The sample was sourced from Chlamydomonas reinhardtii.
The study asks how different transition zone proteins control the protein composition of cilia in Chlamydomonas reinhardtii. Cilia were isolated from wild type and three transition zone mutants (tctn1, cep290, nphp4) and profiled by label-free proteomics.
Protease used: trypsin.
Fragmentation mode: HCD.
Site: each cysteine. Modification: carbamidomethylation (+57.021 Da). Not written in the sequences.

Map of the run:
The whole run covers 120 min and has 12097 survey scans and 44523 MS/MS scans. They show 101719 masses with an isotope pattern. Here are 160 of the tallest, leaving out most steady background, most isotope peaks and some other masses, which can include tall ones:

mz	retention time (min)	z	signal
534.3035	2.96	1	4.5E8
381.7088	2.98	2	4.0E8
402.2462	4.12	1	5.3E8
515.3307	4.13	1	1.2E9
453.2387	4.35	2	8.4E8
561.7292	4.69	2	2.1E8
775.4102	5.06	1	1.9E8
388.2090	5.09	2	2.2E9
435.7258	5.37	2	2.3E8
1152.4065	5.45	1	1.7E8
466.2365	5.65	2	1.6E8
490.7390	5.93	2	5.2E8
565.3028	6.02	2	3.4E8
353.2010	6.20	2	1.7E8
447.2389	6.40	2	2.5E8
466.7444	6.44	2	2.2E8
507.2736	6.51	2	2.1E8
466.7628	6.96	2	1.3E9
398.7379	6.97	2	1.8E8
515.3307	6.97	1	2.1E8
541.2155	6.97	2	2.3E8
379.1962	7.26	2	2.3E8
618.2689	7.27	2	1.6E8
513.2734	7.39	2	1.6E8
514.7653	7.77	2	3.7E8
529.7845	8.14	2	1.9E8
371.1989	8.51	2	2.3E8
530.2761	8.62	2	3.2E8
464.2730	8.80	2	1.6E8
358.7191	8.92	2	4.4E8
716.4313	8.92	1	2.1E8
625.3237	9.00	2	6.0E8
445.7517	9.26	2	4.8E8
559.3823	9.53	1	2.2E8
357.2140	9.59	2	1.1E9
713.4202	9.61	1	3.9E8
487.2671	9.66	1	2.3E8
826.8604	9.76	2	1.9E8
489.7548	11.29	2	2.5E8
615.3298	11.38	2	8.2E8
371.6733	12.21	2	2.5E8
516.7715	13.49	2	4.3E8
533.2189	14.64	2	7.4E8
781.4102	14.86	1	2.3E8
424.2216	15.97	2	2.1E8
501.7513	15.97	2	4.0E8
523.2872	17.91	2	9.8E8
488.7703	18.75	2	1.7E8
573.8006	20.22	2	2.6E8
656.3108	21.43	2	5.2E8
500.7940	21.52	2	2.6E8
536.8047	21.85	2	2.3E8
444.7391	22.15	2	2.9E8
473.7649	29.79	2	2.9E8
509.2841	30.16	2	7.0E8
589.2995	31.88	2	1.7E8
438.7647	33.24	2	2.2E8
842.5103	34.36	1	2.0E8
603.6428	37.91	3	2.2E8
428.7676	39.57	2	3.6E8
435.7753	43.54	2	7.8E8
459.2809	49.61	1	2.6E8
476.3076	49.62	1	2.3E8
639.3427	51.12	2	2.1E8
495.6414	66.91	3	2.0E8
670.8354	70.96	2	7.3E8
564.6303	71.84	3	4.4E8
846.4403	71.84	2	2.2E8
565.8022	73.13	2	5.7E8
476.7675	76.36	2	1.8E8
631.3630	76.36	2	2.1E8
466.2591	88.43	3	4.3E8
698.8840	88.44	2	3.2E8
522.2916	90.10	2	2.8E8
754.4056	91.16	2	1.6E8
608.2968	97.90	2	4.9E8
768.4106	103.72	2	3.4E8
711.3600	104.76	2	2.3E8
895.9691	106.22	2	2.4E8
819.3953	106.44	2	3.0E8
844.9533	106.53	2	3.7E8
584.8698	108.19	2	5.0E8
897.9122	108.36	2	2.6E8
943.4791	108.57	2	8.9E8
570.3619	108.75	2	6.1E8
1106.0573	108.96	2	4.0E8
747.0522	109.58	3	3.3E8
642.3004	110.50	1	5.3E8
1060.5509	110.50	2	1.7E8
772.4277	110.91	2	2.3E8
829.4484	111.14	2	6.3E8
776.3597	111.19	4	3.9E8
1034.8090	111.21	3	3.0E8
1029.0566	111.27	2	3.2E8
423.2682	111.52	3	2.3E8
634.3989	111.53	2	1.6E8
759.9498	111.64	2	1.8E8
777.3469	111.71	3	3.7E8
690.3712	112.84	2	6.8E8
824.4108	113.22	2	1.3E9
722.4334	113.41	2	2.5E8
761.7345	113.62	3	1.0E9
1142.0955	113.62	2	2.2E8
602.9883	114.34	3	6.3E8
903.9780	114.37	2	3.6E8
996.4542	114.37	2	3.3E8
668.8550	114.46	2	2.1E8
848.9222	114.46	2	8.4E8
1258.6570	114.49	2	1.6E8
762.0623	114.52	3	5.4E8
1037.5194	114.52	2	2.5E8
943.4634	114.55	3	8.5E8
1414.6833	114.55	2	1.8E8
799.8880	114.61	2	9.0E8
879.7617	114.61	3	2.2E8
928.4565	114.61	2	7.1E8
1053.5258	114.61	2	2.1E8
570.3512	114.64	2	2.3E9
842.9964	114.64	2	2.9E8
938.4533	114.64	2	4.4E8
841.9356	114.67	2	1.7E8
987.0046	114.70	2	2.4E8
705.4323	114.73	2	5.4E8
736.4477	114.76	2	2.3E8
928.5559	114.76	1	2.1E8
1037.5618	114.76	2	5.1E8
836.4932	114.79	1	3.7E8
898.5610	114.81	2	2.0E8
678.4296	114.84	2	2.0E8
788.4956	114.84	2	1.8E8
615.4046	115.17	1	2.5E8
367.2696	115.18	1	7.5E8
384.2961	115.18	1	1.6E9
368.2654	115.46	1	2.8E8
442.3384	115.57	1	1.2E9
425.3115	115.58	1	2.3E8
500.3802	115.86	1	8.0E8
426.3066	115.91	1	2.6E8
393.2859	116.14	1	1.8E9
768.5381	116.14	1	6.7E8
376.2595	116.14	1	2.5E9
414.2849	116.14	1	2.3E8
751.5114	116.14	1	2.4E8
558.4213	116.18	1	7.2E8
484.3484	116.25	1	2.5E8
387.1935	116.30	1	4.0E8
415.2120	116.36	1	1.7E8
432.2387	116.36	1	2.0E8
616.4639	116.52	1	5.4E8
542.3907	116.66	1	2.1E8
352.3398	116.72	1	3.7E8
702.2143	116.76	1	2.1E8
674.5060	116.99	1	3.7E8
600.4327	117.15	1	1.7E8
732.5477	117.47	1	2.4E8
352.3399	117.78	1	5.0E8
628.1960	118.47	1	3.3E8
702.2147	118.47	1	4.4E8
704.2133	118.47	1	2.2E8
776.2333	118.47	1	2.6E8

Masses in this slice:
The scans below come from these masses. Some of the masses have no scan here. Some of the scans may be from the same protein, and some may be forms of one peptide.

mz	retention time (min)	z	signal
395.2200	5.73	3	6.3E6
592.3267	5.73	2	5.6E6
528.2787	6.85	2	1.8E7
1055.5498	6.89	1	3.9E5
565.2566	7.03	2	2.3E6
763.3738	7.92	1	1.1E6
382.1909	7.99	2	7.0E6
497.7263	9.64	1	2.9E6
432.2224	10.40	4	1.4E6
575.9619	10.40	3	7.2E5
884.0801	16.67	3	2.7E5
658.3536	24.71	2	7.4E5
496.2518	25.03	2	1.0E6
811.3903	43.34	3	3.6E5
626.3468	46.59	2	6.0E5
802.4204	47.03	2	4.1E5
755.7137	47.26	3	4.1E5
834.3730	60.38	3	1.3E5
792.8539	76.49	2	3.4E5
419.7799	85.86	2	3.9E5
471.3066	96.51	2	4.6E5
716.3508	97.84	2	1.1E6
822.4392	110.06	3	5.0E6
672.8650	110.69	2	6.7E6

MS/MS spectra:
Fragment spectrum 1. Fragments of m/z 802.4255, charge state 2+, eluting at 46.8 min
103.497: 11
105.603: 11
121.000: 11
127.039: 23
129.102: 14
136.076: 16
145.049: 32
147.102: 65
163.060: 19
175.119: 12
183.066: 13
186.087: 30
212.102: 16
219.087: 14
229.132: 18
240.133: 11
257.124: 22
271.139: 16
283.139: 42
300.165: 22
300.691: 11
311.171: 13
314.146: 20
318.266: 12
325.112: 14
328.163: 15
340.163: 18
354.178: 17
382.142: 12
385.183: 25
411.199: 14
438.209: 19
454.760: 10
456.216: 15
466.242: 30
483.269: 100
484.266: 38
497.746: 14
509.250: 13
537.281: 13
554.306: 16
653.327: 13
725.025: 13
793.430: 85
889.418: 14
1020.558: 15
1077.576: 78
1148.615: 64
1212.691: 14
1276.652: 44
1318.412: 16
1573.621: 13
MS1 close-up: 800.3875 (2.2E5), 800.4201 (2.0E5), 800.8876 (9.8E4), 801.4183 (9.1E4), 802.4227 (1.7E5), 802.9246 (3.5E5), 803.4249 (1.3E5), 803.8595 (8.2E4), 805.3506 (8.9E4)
Assignment: GGAAAGAAGGGLPAAAPPGGR
Confidence in the match: 0.90
Other contenders: none close
Fragment assignments:
483.269: y(5)
793.430: y(9)
1077.576: y(13)
1148.615: y(14)
466.242: y(5)-NH3
186.087: b(3)
385.183: b(6)
257.124: b(4)
300.165: a(5)
438.209: b(7)-H2O
229.132: a(4)
212.102: PGG internal
271.139: GAAA internal
554.306: y(6)
1020.558: y(12)
328.163: b(5)
456.216: b(7)
537.281: y(6)-NH3
311.171: PAAA internal
509.250: b(8)-H2O
175.119: y(1)
240.133: PAA internal

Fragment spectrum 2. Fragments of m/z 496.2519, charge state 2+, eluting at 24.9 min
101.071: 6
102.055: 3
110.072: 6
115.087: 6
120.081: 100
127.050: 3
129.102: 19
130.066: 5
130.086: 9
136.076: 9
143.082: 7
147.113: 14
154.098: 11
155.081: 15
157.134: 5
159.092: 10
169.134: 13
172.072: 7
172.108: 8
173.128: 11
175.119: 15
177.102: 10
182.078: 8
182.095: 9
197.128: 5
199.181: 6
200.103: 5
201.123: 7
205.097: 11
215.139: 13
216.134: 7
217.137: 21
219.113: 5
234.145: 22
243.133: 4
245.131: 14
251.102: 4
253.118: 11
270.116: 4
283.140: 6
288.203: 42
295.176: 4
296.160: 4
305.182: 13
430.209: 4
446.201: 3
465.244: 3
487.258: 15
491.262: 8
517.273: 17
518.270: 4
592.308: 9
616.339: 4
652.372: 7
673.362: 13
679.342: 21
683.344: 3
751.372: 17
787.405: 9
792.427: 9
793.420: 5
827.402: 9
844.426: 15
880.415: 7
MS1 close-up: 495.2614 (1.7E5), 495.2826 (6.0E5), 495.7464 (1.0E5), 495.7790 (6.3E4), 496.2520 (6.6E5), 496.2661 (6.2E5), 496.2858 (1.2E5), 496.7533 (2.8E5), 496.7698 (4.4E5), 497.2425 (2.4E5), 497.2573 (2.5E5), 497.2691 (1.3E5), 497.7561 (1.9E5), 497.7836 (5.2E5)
Assignment: FGNGVNDLR
Confidence in the match: 0.99
Other contenders: none close
Fragment assignments:
120.081: imm(F)
288.203: y(2)
517.273: y(4)
844.426: y(8)
175.119: y(1)
673.362: y(6)
205.097: b(2)
177.102: a(2)
787.405: y(7)
827.402: y(8)-NH3
616.339: y(5)
Looks chimeric with: QALSTWASK, 2+, precursor 496.27. Ions: y(1) 147.113, b(2) 200.103, y(2) 234.145, y(3) 305.182, y(4) 491.262, y(5) 592.308, y(6) 679.342, y(7) 792.427

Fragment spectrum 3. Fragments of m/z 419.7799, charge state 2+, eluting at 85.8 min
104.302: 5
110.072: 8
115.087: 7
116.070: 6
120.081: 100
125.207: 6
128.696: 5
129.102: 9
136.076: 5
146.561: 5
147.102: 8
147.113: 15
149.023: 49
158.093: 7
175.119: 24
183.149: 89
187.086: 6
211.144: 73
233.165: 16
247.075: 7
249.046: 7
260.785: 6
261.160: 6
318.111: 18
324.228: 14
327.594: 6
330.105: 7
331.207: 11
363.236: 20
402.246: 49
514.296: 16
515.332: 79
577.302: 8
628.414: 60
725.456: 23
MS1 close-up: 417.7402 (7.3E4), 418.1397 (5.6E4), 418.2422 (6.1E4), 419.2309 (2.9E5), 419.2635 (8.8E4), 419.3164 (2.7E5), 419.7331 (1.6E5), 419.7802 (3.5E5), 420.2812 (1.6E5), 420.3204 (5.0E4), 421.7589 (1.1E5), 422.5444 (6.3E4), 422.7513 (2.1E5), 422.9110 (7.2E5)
Assignment: LPLLAVGR
Confidence in the match: 0.99
Other contenders: none close
Fragment assignments:
183.149: a(2)
515.332: y(5)
211.144: b(2)
628.414: y(6)
402.246: y(4)
175.119: y(1)
363.236: y(7) 2+
324.228: b(3)
331.207: y(3)
158.093: y(1)-NH3

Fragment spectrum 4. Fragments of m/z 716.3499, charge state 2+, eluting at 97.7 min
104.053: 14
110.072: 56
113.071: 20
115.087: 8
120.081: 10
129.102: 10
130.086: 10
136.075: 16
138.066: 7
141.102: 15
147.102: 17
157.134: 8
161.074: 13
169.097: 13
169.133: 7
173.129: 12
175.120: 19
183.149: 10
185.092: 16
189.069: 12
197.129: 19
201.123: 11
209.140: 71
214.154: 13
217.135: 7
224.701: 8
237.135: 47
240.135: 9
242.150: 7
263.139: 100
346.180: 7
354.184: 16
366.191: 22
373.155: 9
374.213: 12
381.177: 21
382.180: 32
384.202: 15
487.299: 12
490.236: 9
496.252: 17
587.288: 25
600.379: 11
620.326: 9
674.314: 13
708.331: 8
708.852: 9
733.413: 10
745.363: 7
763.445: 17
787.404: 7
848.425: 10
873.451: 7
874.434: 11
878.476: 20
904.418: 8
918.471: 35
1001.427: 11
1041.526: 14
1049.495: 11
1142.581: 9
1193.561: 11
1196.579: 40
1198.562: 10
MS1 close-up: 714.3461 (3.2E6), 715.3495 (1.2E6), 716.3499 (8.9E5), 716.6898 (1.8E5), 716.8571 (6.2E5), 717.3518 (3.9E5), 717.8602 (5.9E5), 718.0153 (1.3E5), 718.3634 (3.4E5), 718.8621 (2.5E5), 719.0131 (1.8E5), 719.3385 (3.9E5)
Assignment: GMTTYDYIIAQR
Confidence in the match: 0.99
Other contenders: none close
Fragment assignments:
878.476: y(7)
175.120: y(1)
763.445: y(6)
136.075: imm(Y)
104.053: imm(M)
1041.526: y(8)
161.074: a(2)
374.213: y(3)
487.299: y(4)
189.069: b(2)
600.379: y(5)
373.155: b(4)-H2O
1142.581: y(9)

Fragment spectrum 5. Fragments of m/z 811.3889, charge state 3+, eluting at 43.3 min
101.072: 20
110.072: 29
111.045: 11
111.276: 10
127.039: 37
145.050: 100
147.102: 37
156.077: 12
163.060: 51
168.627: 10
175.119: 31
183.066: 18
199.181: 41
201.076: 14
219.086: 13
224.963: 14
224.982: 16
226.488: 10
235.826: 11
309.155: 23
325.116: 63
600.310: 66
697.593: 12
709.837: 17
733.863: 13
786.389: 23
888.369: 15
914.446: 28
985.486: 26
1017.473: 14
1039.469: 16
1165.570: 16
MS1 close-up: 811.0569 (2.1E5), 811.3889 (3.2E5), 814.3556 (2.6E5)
Assignment: LLQATGHNTNDSGHAQWPAAADR picked at isotope +1
Confidence in the match: 0.75
Other contenders: LLQATGHNTN(deam)DSGHAQWPAAADR (0.05); LLQATGHN(deam)TNDSGHAQWPAAADR (0.05)
A deamidated peptide is hard to tell from a heavier isotope of the unmodified one.
Fragment assignments for the first candidate:
600.310: y(6)
199.181: a(2)
175.119: y(1)
110.072: imm(H)
914.446: y(8)
985.486: y(9)
786.389: y(7)
101.072: imm(Q)

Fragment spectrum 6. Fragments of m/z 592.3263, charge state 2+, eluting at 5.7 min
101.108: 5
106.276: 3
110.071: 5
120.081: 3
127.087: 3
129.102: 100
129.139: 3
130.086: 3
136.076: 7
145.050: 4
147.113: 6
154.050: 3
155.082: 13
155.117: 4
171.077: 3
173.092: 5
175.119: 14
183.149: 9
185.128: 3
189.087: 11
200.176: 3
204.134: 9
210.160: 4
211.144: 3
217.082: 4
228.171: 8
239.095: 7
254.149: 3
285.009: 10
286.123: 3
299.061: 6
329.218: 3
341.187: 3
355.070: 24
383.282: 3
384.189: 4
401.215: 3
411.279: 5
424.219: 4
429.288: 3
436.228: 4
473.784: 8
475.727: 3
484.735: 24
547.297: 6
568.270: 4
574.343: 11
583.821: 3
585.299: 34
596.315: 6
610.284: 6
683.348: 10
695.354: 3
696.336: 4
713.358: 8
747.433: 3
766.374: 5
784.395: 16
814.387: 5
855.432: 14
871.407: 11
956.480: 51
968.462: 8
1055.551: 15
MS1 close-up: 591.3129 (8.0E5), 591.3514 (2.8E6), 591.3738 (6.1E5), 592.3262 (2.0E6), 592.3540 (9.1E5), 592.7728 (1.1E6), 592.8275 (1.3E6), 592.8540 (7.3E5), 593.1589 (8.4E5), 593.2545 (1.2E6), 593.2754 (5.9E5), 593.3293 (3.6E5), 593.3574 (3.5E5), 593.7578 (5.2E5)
Assignment: KVTAAQPSPER
Confidence in the match: 0.99
Other contenders: none close
Fragment assignments:
956.480: y(9)
585.299: y(5)
784.395: y(7)
1055.551: y(10)
175.119: y(1)
855.432: y(8)
713.358: y(6)
228.171: b(2)
101.108: a(1)
384.189: y(3)-NH3
210.160: b(2)-H2O
696.336: y(6)-NH3
568.270: y(5)-NH3
200.176: a(2)
329.218: b(3)
695.354: y(6)-H2O
401.215: y(3)
211.144: b(2)-NH3

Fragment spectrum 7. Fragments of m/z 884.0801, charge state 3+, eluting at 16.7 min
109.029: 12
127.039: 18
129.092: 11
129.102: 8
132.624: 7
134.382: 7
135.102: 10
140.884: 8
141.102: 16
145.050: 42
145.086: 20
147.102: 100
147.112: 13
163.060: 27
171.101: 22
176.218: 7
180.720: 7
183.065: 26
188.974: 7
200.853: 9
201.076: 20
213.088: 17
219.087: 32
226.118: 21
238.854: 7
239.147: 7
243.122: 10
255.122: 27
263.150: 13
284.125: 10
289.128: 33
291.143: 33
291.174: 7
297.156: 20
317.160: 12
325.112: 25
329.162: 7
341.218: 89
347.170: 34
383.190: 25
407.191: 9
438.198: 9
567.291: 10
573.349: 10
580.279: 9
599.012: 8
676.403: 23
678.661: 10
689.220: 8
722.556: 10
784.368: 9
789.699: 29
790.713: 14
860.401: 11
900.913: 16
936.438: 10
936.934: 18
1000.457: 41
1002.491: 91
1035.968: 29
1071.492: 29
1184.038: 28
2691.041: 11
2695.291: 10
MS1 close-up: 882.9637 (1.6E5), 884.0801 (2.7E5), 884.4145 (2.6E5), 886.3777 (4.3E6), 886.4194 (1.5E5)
Assignment: APDPQAAGAAGGEGGAASGSSDRPASGQPR
Confidence in the match: 0.60
Other contenders: none close
Fragment assignments:
1000.457: y(23) 2+
1035.968: y(24) 2+
1071.492: y(25) 2+
789.699: y(27) 3+
1184.038: y(27) 2+
936.934: y(21) 2+ M+1
141.102: a(2)
900.913: y(20) 2+
860.401: y(29) 3+
936.438: y(21) 2+
284.125: b(3)
580.279: b(6)

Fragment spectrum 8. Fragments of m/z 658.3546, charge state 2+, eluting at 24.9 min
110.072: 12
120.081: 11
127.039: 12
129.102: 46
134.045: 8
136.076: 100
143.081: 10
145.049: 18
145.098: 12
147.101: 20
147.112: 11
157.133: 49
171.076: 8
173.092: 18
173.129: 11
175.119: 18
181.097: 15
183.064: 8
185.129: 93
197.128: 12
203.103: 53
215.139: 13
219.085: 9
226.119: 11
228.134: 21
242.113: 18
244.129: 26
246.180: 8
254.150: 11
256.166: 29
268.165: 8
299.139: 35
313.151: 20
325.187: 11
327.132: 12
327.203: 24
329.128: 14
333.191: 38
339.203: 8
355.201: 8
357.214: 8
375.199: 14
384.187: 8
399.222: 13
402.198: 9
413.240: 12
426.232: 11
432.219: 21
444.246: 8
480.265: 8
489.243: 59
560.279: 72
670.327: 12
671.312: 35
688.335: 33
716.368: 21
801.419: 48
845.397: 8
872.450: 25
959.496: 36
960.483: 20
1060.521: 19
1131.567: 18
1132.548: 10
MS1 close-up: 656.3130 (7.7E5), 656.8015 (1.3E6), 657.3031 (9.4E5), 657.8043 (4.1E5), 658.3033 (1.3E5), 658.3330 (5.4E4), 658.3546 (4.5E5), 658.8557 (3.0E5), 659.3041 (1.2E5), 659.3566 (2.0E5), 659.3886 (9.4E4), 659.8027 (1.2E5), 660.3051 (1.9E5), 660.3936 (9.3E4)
Assignment: LAATSALQAGGGGGGK
Confidence in the match: 0.99
Other contenders: none close
Fragment assignments:
185.129: b(2)
560.279: y(8)
489.243: y(7)
157.133: a(2)
801.419: y(10)
129.102: y(1)-H2O
959.496: y(12)
671.312: y(9)-NH3
688.335: y(9)
256.166: b(3)
244.129: y(3)-NH3
872.450: y(11)
432.219: y(6)
1060.521: y(13)
173.092: AT internal
1131.567: y(14)
375.199: y(5)
145.098: AT-CO internal
147.112: y(1)
426.232: b(5)-H2O
143.081: AA internal
444.246: b(5)
357.214: b(4)
339.203: b(4)-H2O

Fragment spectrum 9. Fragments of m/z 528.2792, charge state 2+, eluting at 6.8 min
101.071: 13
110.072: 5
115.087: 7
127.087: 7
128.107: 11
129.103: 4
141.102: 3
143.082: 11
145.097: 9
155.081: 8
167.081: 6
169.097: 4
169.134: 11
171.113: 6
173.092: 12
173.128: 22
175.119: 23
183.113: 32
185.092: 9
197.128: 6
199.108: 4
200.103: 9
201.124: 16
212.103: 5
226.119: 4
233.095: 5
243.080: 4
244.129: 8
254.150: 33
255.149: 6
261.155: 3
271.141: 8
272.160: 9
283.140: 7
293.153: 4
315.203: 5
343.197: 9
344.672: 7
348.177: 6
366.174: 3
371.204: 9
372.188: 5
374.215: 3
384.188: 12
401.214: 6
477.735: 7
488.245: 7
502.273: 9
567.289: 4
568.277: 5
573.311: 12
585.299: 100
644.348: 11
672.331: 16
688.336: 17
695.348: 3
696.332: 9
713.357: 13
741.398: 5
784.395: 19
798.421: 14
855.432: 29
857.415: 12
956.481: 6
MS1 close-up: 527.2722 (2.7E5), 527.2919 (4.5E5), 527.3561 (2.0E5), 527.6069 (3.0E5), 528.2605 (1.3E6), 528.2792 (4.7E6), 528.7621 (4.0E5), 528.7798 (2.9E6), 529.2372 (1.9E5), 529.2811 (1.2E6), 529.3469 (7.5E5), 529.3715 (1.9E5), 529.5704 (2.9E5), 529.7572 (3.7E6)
Relative to scan 6, the neutral mass is about 128.09 Da lighter. Recurring here: scan 6's y(1), y(3), y(5), y(6), y(7), y(8) and y(9). Shifted by that mass: that scan's b(3) to 201.124 (b(2) here).
Assignment: VTAAQPSPER
Confidence in the match: 0.99
Other contenders: none close
Fragment assignments:
585.299: y(5)
254.150: b(3)-H2O
183.113: b(2)-H2O
855.432: y(8)
175.119: y(1)
173.128: a(2)
784.395: y(7)
201.124: b(2)
101.071: imm(Q)
713.357: y(6)
173.092: TA internal
384.188: y(3)-NH3
143.082: AA internal
200.103: AQ internal
696.332: y(6)-NH3
343.197: b(4)
185.092: PS internal
272.160: b(3)
145.097: TA-CO internal
244.129: TAA internal
155.081: TA-H2O internal
271.141: AAQ internal
115.087: AA-CO internal
488.245: y(4)
167.081: PS-H2O internal
348.177: y(6)-H2O 2+
401.214: y(3)
956.481: y(9)
372.188: TAAQ internal
568.277: y(5)-NH3
315.203: a(4)
226.119: QP internal
567.289: y(5)-H2O
293.153: y(5) 2+
695.348: y(6)-H2O

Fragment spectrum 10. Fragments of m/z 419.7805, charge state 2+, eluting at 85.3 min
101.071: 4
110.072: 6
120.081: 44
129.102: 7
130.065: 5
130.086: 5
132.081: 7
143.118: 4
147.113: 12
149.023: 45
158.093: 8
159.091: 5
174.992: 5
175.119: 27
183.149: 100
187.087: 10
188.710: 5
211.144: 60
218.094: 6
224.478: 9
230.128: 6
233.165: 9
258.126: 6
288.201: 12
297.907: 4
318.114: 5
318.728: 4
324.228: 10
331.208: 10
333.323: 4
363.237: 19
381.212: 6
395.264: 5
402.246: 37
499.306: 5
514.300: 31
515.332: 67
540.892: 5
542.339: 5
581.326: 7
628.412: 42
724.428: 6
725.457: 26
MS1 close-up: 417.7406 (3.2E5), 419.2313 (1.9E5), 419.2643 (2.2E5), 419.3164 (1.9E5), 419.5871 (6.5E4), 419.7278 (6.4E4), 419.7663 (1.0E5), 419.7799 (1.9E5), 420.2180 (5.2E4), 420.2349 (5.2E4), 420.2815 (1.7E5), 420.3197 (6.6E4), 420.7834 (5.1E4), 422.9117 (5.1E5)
Same precursor as scan 3. Recurring here: that scan's b(2), b(3), y(1), y(3), y(4), y(5), y(6) and y(7) 2+.
Assignment: LPLLAVGR
Confidence in the match: 0.99
Other contenders: none close
Fragment assignments:
183.149: a(2)
515.332: y(5)
211.144: b(2)
628.412: y(6)
402.246: y(4)
175.119: y(1)
363.237: y(7) 2+
324.228: b(3)
331.208: y(3)
158.093: y(1)-NH3
395.264: PLLA internal

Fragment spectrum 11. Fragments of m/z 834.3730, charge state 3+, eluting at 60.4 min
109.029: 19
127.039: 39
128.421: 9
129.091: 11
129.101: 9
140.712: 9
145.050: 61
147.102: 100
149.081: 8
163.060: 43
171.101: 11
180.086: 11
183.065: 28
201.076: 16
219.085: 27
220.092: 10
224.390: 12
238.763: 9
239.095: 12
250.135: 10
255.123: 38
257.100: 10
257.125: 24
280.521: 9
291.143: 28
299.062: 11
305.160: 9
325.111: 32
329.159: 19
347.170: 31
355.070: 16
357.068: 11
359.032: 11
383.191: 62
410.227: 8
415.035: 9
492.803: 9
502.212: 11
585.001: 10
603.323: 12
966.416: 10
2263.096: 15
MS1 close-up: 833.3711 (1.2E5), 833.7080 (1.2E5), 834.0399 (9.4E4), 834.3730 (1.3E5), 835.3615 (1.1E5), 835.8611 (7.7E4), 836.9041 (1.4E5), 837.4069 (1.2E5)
Assignment: not identified

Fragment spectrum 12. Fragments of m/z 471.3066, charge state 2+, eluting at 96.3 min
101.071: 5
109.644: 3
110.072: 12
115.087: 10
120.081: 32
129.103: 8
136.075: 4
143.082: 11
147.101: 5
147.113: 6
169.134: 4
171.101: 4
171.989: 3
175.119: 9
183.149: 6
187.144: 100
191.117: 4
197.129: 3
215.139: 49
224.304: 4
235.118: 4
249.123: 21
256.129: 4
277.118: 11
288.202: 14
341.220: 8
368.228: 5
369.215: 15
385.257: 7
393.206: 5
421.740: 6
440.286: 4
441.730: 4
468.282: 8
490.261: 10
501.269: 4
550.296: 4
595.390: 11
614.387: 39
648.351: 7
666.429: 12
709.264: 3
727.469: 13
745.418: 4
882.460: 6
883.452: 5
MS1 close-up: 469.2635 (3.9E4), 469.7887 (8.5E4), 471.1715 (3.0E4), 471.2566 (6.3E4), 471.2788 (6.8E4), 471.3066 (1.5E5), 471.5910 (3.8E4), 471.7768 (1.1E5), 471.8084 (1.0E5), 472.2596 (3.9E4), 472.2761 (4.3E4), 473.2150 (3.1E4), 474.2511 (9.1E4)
Assignment: ITLLEPKK
Confidence in the match: 0.30
Other contenders: none close
Fragment assignments:
187.144: a(2)
215.139: b(2)
614.387: y(5)
727.469: y(6)
468.282: LEPK internal
129.103: y(1)-H2O
147.113: y(1)
197.129: b(2)-H2O

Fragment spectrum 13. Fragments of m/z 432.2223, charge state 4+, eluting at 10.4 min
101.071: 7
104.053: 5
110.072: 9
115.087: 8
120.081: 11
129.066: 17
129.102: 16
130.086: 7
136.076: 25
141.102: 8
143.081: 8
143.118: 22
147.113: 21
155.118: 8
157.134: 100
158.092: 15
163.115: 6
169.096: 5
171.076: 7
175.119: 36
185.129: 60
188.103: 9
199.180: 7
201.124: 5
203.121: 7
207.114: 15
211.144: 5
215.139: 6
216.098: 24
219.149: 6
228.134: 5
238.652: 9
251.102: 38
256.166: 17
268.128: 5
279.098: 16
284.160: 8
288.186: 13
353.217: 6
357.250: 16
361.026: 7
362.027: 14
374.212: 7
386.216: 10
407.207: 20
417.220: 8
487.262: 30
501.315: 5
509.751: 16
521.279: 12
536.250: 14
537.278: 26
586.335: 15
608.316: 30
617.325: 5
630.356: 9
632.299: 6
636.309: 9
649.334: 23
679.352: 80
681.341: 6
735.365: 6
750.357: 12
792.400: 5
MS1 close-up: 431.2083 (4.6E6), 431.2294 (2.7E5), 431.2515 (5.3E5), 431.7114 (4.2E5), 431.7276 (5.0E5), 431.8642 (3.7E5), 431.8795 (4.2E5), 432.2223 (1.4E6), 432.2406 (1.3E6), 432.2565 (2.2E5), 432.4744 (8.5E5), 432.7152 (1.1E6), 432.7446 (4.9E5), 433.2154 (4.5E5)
Assignment: LAAPPPSSGDGGGHAHGLK
Confidence in the match: 0.90
Other contenders: none close
Fragment assignments:
157.134: a(2)
185.129: b(2)
147.113: y(1)
256.166: b(3)
129.102: y(1)-H2O
110.072: imm(H)
417.220: y(9) 2+
130.086: y(1)-NH3
353.217: b(4)

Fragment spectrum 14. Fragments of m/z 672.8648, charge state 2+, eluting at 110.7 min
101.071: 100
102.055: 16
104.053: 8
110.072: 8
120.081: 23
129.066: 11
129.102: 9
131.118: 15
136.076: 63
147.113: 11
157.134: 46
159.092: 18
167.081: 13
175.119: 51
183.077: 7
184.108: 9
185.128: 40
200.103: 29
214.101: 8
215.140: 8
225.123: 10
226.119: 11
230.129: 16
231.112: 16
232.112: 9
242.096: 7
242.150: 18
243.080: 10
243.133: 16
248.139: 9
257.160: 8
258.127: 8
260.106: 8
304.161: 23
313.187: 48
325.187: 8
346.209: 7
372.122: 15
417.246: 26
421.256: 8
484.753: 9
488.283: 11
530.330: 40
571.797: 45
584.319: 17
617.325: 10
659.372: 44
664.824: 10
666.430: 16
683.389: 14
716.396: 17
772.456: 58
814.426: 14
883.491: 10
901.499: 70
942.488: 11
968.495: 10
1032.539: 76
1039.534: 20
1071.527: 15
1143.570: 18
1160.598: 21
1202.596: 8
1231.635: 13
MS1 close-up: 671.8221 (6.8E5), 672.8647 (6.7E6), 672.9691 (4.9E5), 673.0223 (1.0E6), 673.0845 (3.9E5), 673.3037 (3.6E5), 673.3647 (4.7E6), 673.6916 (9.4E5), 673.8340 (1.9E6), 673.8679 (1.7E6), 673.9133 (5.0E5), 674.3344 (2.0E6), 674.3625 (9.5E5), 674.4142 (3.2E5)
Assignment: LAQMELELIER
Confidence in the match: 0.99
Other contenders: none close
Fragment assignments:
101.071: imm(Q)
1032.539: y(8)
901.499: y(7)
772.456: y(6)
175.119: y(1)
313.187: b(3)
157.134: a(2)
571.797: y(9)-H2O 2+
659.372: y(5)
185.128: b(2)
530.330: y(4)
200.103: AQ internal
417.246: y(3)
304.161: y(2)
1160.598: y(9)
1143.570: y(9)-NH3
243.133: EL internal
102.055: imm(E)
1231.635: y(10)
883.491: y(7)-H2O
225.123: EL-H2O internal
232.112: QM-CO internal
215.140: EL-CO internal
260.106: QM internal
104.053: imm(M)
Looks chimeric with: AAQLRPEMAAYVVEAAAQK, 3+, precursor 673.02. Ions: y(1) 147.113, y(3) 346.209, y(5) 488.283, y(6) 617.325, y(7) 716.396, b(9) 968.495, b(10) 1039.534, b(11) 1202.596

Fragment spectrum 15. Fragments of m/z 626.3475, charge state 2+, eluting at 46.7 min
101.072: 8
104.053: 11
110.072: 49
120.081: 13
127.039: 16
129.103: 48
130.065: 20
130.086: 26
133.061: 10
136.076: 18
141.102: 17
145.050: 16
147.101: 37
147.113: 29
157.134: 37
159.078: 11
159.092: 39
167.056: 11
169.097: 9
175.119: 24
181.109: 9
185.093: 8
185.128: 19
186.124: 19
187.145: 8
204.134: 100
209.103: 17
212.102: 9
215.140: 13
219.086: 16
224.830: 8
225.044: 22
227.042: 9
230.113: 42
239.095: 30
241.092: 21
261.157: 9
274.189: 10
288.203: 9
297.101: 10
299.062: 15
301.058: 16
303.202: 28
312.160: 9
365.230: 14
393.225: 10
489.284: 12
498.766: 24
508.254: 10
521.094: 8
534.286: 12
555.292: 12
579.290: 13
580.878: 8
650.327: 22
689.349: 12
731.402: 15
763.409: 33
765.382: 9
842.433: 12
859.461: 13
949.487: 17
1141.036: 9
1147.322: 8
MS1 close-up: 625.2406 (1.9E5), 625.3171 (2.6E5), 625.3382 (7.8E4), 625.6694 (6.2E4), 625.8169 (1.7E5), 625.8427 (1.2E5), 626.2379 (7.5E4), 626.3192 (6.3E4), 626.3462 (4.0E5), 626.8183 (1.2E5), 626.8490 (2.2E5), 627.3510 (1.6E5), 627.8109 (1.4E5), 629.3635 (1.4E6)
Assignment: unknown

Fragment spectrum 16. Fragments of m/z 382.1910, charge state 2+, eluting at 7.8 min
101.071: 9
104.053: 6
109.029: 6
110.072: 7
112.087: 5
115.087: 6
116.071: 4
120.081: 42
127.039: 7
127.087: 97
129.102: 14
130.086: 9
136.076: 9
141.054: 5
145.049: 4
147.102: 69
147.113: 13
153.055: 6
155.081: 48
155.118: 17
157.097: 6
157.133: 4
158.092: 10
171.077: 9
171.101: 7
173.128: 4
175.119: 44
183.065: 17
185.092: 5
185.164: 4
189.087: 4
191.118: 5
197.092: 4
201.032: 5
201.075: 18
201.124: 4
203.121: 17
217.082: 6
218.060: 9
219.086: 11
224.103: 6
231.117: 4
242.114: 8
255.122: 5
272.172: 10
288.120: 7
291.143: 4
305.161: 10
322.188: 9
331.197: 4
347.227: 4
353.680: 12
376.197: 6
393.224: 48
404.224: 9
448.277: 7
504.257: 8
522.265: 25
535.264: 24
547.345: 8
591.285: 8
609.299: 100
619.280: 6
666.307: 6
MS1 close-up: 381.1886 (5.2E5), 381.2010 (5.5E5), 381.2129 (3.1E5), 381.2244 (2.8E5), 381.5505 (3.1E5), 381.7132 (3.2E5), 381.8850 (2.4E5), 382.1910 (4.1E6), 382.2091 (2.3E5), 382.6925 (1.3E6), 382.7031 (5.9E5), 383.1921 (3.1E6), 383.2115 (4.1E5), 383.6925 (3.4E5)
Assignment: GPSEAFR
Confidence in the match: 0.99
Other contenders: none close
Fragment assignments:
609.299: y(5)
127.087: a(2)
155.081: b(2)
393.224: y(3)
175.119: y(1)
120.081: imm(F)
522.265: y(4)
353.680: y(6) 2+
305.161: y(2)-NH3
158.092: y(1)-NH3
322.188: y(2)
242.114: b(3)
504.257: y(4)-H2O
591.285: y(5)-H2O
288.120: SEA internal
224.103: b(3)-H2O
217.082: SE internal
376.197: y(3)-NH3
157.097: PS-CO internal
112.087: imm(R-NH3)
185.092: PS internal
189.087: SE-CO internal

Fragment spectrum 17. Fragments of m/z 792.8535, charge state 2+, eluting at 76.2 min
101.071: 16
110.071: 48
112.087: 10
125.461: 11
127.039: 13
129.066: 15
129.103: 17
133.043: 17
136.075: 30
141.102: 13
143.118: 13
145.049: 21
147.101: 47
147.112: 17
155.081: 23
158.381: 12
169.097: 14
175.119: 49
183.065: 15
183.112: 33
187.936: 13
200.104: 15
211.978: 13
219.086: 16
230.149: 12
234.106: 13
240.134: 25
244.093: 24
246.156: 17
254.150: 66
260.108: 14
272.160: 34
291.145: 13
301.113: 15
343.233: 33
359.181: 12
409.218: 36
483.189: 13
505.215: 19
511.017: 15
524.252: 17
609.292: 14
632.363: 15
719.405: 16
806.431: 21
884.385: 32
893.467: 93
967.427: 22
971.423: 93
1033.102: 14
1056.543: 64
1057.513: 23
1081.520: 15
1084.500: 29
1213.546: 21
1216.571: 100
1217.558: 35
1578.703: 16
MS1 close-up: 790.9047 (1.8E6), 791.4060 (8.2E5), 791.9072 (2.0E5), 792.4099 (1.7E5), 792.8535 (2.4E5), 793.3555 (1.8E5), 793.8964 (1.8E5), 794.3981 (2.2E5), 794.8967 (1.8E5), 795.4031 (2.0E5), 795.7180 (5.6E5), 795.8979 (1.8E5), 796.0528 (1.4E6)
Assignment: AGAGDELSSCLDYAR
Confidence in the match: 0.99
Other contenders: none close
Fragment assignments:
971.423: y(8)
175.119: y(1)
409.218: y(3)
884.385: y(7)
136.075: imm(Y)
1084.500: y(9)
244.093: AGD internal
1213.546: y(10)
133.043: imm(C(cam))
246.156: y(2)
524.252: y(4)
101.071: a(2)
129.066: b(2)
301.113: GAGD internal
200.104: b(3)
483.189: b(6)-H2O
112.087: imm(R-NH3)

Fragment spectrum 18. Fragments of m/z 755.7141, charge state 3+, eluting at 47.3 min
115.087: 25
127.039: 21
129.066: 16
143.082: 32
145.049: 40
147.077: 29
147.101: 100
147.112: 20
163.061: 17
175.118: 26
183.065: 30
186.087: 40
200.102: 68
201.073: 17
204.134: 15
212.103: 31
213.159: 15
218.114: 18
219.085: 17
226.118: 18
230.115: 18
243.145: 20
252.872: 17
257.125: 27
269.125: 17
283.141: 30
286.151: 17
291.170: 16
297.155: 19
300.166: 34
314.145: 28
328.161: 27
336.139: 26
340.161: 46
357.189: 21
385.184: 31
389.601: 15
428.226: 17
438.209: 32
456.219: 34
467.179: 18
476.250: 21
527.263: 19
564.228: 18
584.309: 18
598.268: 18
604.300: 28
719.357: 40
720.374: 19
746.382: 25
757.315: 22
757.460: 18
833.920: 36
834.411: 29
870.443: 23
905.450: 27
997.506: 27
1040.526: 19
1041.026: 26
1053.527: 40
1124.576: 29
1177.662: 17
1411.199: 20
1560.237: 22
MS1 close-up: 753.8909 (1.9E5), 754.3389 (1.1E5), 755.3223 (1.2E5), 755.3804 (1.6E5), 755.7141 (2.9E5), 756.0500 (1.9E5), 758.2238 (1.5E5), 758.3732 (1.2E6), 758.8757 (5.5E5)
Assignment: AAGAGGAAASAAGGGAAAGLHAAGAGAGSGK picked at isotope +1
Confidence in the match: 0.99
Other contenders: none close
Fragment assignments:
200.102: b(3)
719.357: y(19) 2+
186.087: GAG internal
1053.527: y(13)
833.920: y(22) 2+
300.166: a(5)
456.219: b(7)
438.209: b(7)-H2O
143.082: b(2)
385.184: b(6)
1124.576: y(14)
604.300: y(8)
997.506: y(27) 2+
257.125: AGAG internal
328.161: b(5)
746.382: y(10)
115.087: a(2)
357.189: a(6)
476.250: y(6)
147.112: y(1)
527.263: b(8)
230.115: y(6)-NH3 2+
428.226: a(7)
291.170: y(3)
204.134: y(2)

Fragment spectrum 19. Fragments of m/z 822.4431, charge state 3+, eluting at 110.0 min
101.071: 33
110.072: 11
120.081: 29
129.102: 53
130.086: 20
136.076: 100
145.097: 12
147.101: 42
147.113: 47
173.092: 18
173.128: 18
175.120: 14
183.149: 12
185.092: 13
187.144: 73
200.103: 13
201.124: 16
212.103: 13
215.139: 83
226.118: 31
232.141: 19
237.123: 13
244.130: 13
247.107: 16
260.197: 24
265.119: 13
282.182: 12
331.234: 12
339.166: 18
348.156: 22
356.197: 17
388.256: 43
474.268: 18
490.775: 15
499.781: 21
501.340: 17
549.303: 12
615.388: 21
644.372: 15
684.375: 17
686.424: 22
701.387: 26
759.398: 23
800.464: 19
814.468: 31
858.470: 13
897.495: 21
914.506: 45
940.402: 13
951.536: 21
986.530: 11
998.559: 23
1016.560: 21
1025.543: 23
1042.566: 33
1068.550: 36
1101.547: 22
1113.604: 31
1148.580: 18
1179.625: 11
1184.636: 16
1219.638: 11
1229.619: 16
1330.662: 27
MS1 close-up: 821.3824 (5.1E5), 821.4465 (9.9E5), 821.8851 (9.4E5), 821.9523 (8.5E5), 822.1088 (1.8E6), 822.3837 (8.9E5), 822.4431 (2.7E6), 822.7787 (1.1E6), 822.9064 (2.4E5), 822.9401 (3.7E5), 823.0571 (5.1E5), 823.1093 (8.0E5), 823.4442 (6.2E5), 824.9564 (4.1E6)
Assignment: KDLTATALTTYTAAQNNANLGALK picked at isotope +1
Confidence in the match: 0.99
Other contenders: none close
Fragment assignments:
136.076: imm(Y)
215.139: LT internal
187.144: LT-CO internal
129.102: y(1)-H2O
147.113: y(1)
914.506: y(9)
388.256: y(4)
101.071: imm(Q)
1042.566: y(10)
814.468: b(8)
226.118: b(2)-H2O
1113.604: y(11)
701.387: b(7)
260.197: y(2)
998.559: b(10)-H2O
1025.543: y(10)-NH3
686.424: y(7)
615.388: y(6)
499.781: b(10)-H2O 2+
1016.560: b(10)
130.086: y(1)-NH3
800.464: y(8)
173.092: TA internal
501.340: y(5)
247.107: TY-H2O internal
1184.636: y(12)
237.123: TY-CO internal
265.119: TY internal
200.103: AQ internal
244.130: b(2)
145.097: TA-CO internal
331.234: y(3)
1179.625: b(11)

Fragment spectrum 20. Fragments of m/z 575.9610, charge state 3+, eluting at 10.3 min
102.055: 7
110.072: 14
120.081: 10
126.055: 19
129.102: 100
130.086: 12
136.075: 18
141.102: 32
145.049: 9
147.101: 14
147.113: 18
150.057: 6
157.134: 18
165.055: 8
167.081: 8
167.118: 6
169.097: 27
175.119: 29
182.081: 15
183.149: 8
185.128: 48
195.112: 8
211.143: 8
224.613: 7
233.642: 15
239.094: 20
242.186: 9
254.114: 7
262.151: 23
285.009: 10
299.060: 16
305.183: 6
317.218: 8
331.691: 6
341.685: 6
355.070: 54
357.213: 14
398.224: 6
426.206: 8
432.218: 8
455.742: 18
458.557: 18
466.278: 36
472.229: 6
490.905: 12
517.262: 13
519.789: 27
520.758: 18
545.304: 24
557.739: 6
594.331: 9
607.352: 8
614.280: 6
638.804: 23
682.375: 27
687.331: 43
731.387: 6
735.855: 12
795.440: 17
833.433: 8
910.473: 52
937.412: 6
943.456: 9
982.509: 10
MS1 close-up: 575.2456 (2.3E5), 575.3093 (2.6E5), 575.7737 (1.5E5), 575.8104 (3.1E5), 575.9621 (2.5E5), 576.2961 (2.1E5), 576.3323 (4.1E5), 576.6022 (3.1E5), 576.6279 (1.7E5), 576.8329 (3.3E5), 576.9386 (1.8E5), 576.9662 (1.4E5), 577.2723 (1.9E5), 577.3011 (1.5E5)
Assignment: LAAPPPSSGDGGGHAHGLK
Confidence in the match: 0.90
Other contenders: none close
Fragment assignments:
129.102: y(1)-H2O
185.128: b(2)
687.331: y(15) 2+
638.804: y(14) 2+
157.134: a(2)
147.113: y(1)
110.072: imm(H)
130.086: y(1)-NH3
490.905: y(16) 3+
735.855: y(16) 2+
317.218: y(3)
833.433: y(9)
167.118: b(2)-H2O
331.691: y(6) 2+
Looks chimeric with: LKDLHLQER, 2+, precursor 576.33. Ions: y(1) 175.119, b(2) 242.186, b(3) 357.213, y(3) 432.218, y(4) 545.304, b(5) 607.352, y(7) 910.473

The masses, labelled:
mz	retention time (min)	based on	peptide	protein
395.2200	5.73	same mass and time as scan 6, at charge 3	KVTAAQPSPER	EF-hand domain-containing protein (A0A2K3D2Q7)
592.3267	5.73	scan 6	KVTAAQPSPER	EF-hand domain-containing protein (A0A2K3D2Q7)
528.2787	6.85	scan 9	VTAAQPSPER	EF-hand domain-containing protein (A0A2K3D2Q7)
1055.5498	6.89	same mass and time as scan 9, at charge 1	VTAAQPSPER	EF-hand domain-containing protein (A0A2K3D2Q7)
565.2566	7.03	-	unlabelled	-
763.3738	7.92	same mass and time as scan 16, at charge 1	GPSEAFR	Uncharacterized protein (A0A2K3DQR9)
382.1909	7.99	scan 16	GPSEAFR	Uncharacterized protein (A0A2K3DQR9)
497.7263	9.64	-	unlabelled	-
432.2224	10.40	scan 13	LAAPPPSSGDGGGHAHGLK	S-acyltransferase (A0A2K3D9R9)
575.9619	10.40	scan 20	LAAPPPSSGDGGGHAHGLK	S-acyltransferase (A0A2K3D9R9)
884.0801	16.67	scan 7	APDPQAAGAAGGEGGAASGSSDRPASGQPR (uncertain)	Cyclic nucleotide-binding domain-containing protein (A0A2K3DLJ1), if the peptide is right
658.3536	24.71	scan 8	LAATSALQAGGGGGGK	Cyclic nucleotide-binding domain-containing protein (A0A2K3DLJ1)
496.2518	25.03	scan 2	FGNGVNDLR	Uncharacterized protein (A0A2K3DQR9)
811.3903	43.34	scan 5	LLQATGHNTNDSGHAQWPAAADR picked at isotope +1 (uncertain)	Cyclic nucleotide-binding domain-containing protein (A0A2K3DLJ1)
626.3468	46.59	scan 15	unlabelled	-
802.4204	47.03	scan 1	GGAAAGAAGGGLPAAAPPGGR	Dynein heavy chain (A0A2K3E6A9)
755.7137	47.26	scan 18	AAGAGGAAASAAGGGAAAGLHAAGAGAGSGK picked at isotope +1	S-acyltransferase (A0A2K3D9R9)
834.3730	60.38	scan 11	unlabelled	-
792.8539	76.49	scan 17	AGAGDELSSCLDYAR	Dynein heavy chain (A0A2K3E6A9)
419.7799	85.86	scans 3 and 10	LPLLAVGR	Dynein heavy chain (A0A2K3E6A9)
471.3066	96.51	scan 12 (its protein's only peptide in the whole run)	ITLLEPKK (only a guess)	PSBS1 (or a close relative), if the peptide is right (rests on one peptide)
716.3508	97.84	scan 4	GMTTYDYIIAQR	S-acyltransferase (A0A2K3D9R9)
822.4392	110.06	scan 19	KDLTATALTTYTAAQNNANLGALK picked at isotope +1	Uncharacterized protein (A0A2K3DQR9)
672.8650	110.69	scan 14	LAQMELELIER	EF-hand domain-containing protein (A0A2K3D2Q7)

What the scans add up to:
- Scans 1, 3, 10 and 17: 3 peptides of Dynein heavy chain (CHLRE_01g021950v5, A0A2K3E6A9). These scans cover residues 6059-6073, 6859-6879 and 7325-7332 of its 7388 residues.
- Scans 2, 16 and 19: 3 peptides of Uncharacterized protein (CHLRE_06g298500v5, A0A2K3DQR9). These scans cover residues 33-39, 481-504 and 635-643 of its 1019 residues.
- Scans 4, 13, 18 and 20: 3 peptides of S-acyltransferase (CHLRE_10g429600v5, A0A2K3D9R9). These scans cover residues 207-218, 222-240 and 282-312 of its 629 residues.
- Scans 5 and 8: 2 peptides of Cyclic nucleotide-binding domain-containing protein (CHLRE_07g354650v5, A0A2K3DLJ1). These scans cover residues 271-286 and 1598-1620 of its 3624 residues. Scan 7 may belong here too.
- Scans 6, 9 and 14: 3 peptides of EF-hand domain-containing protein (CHLRE_12g509350v5, A0A2K3D2Q7). These scans cover residues 197-207 and 247-257 of its 366 residues.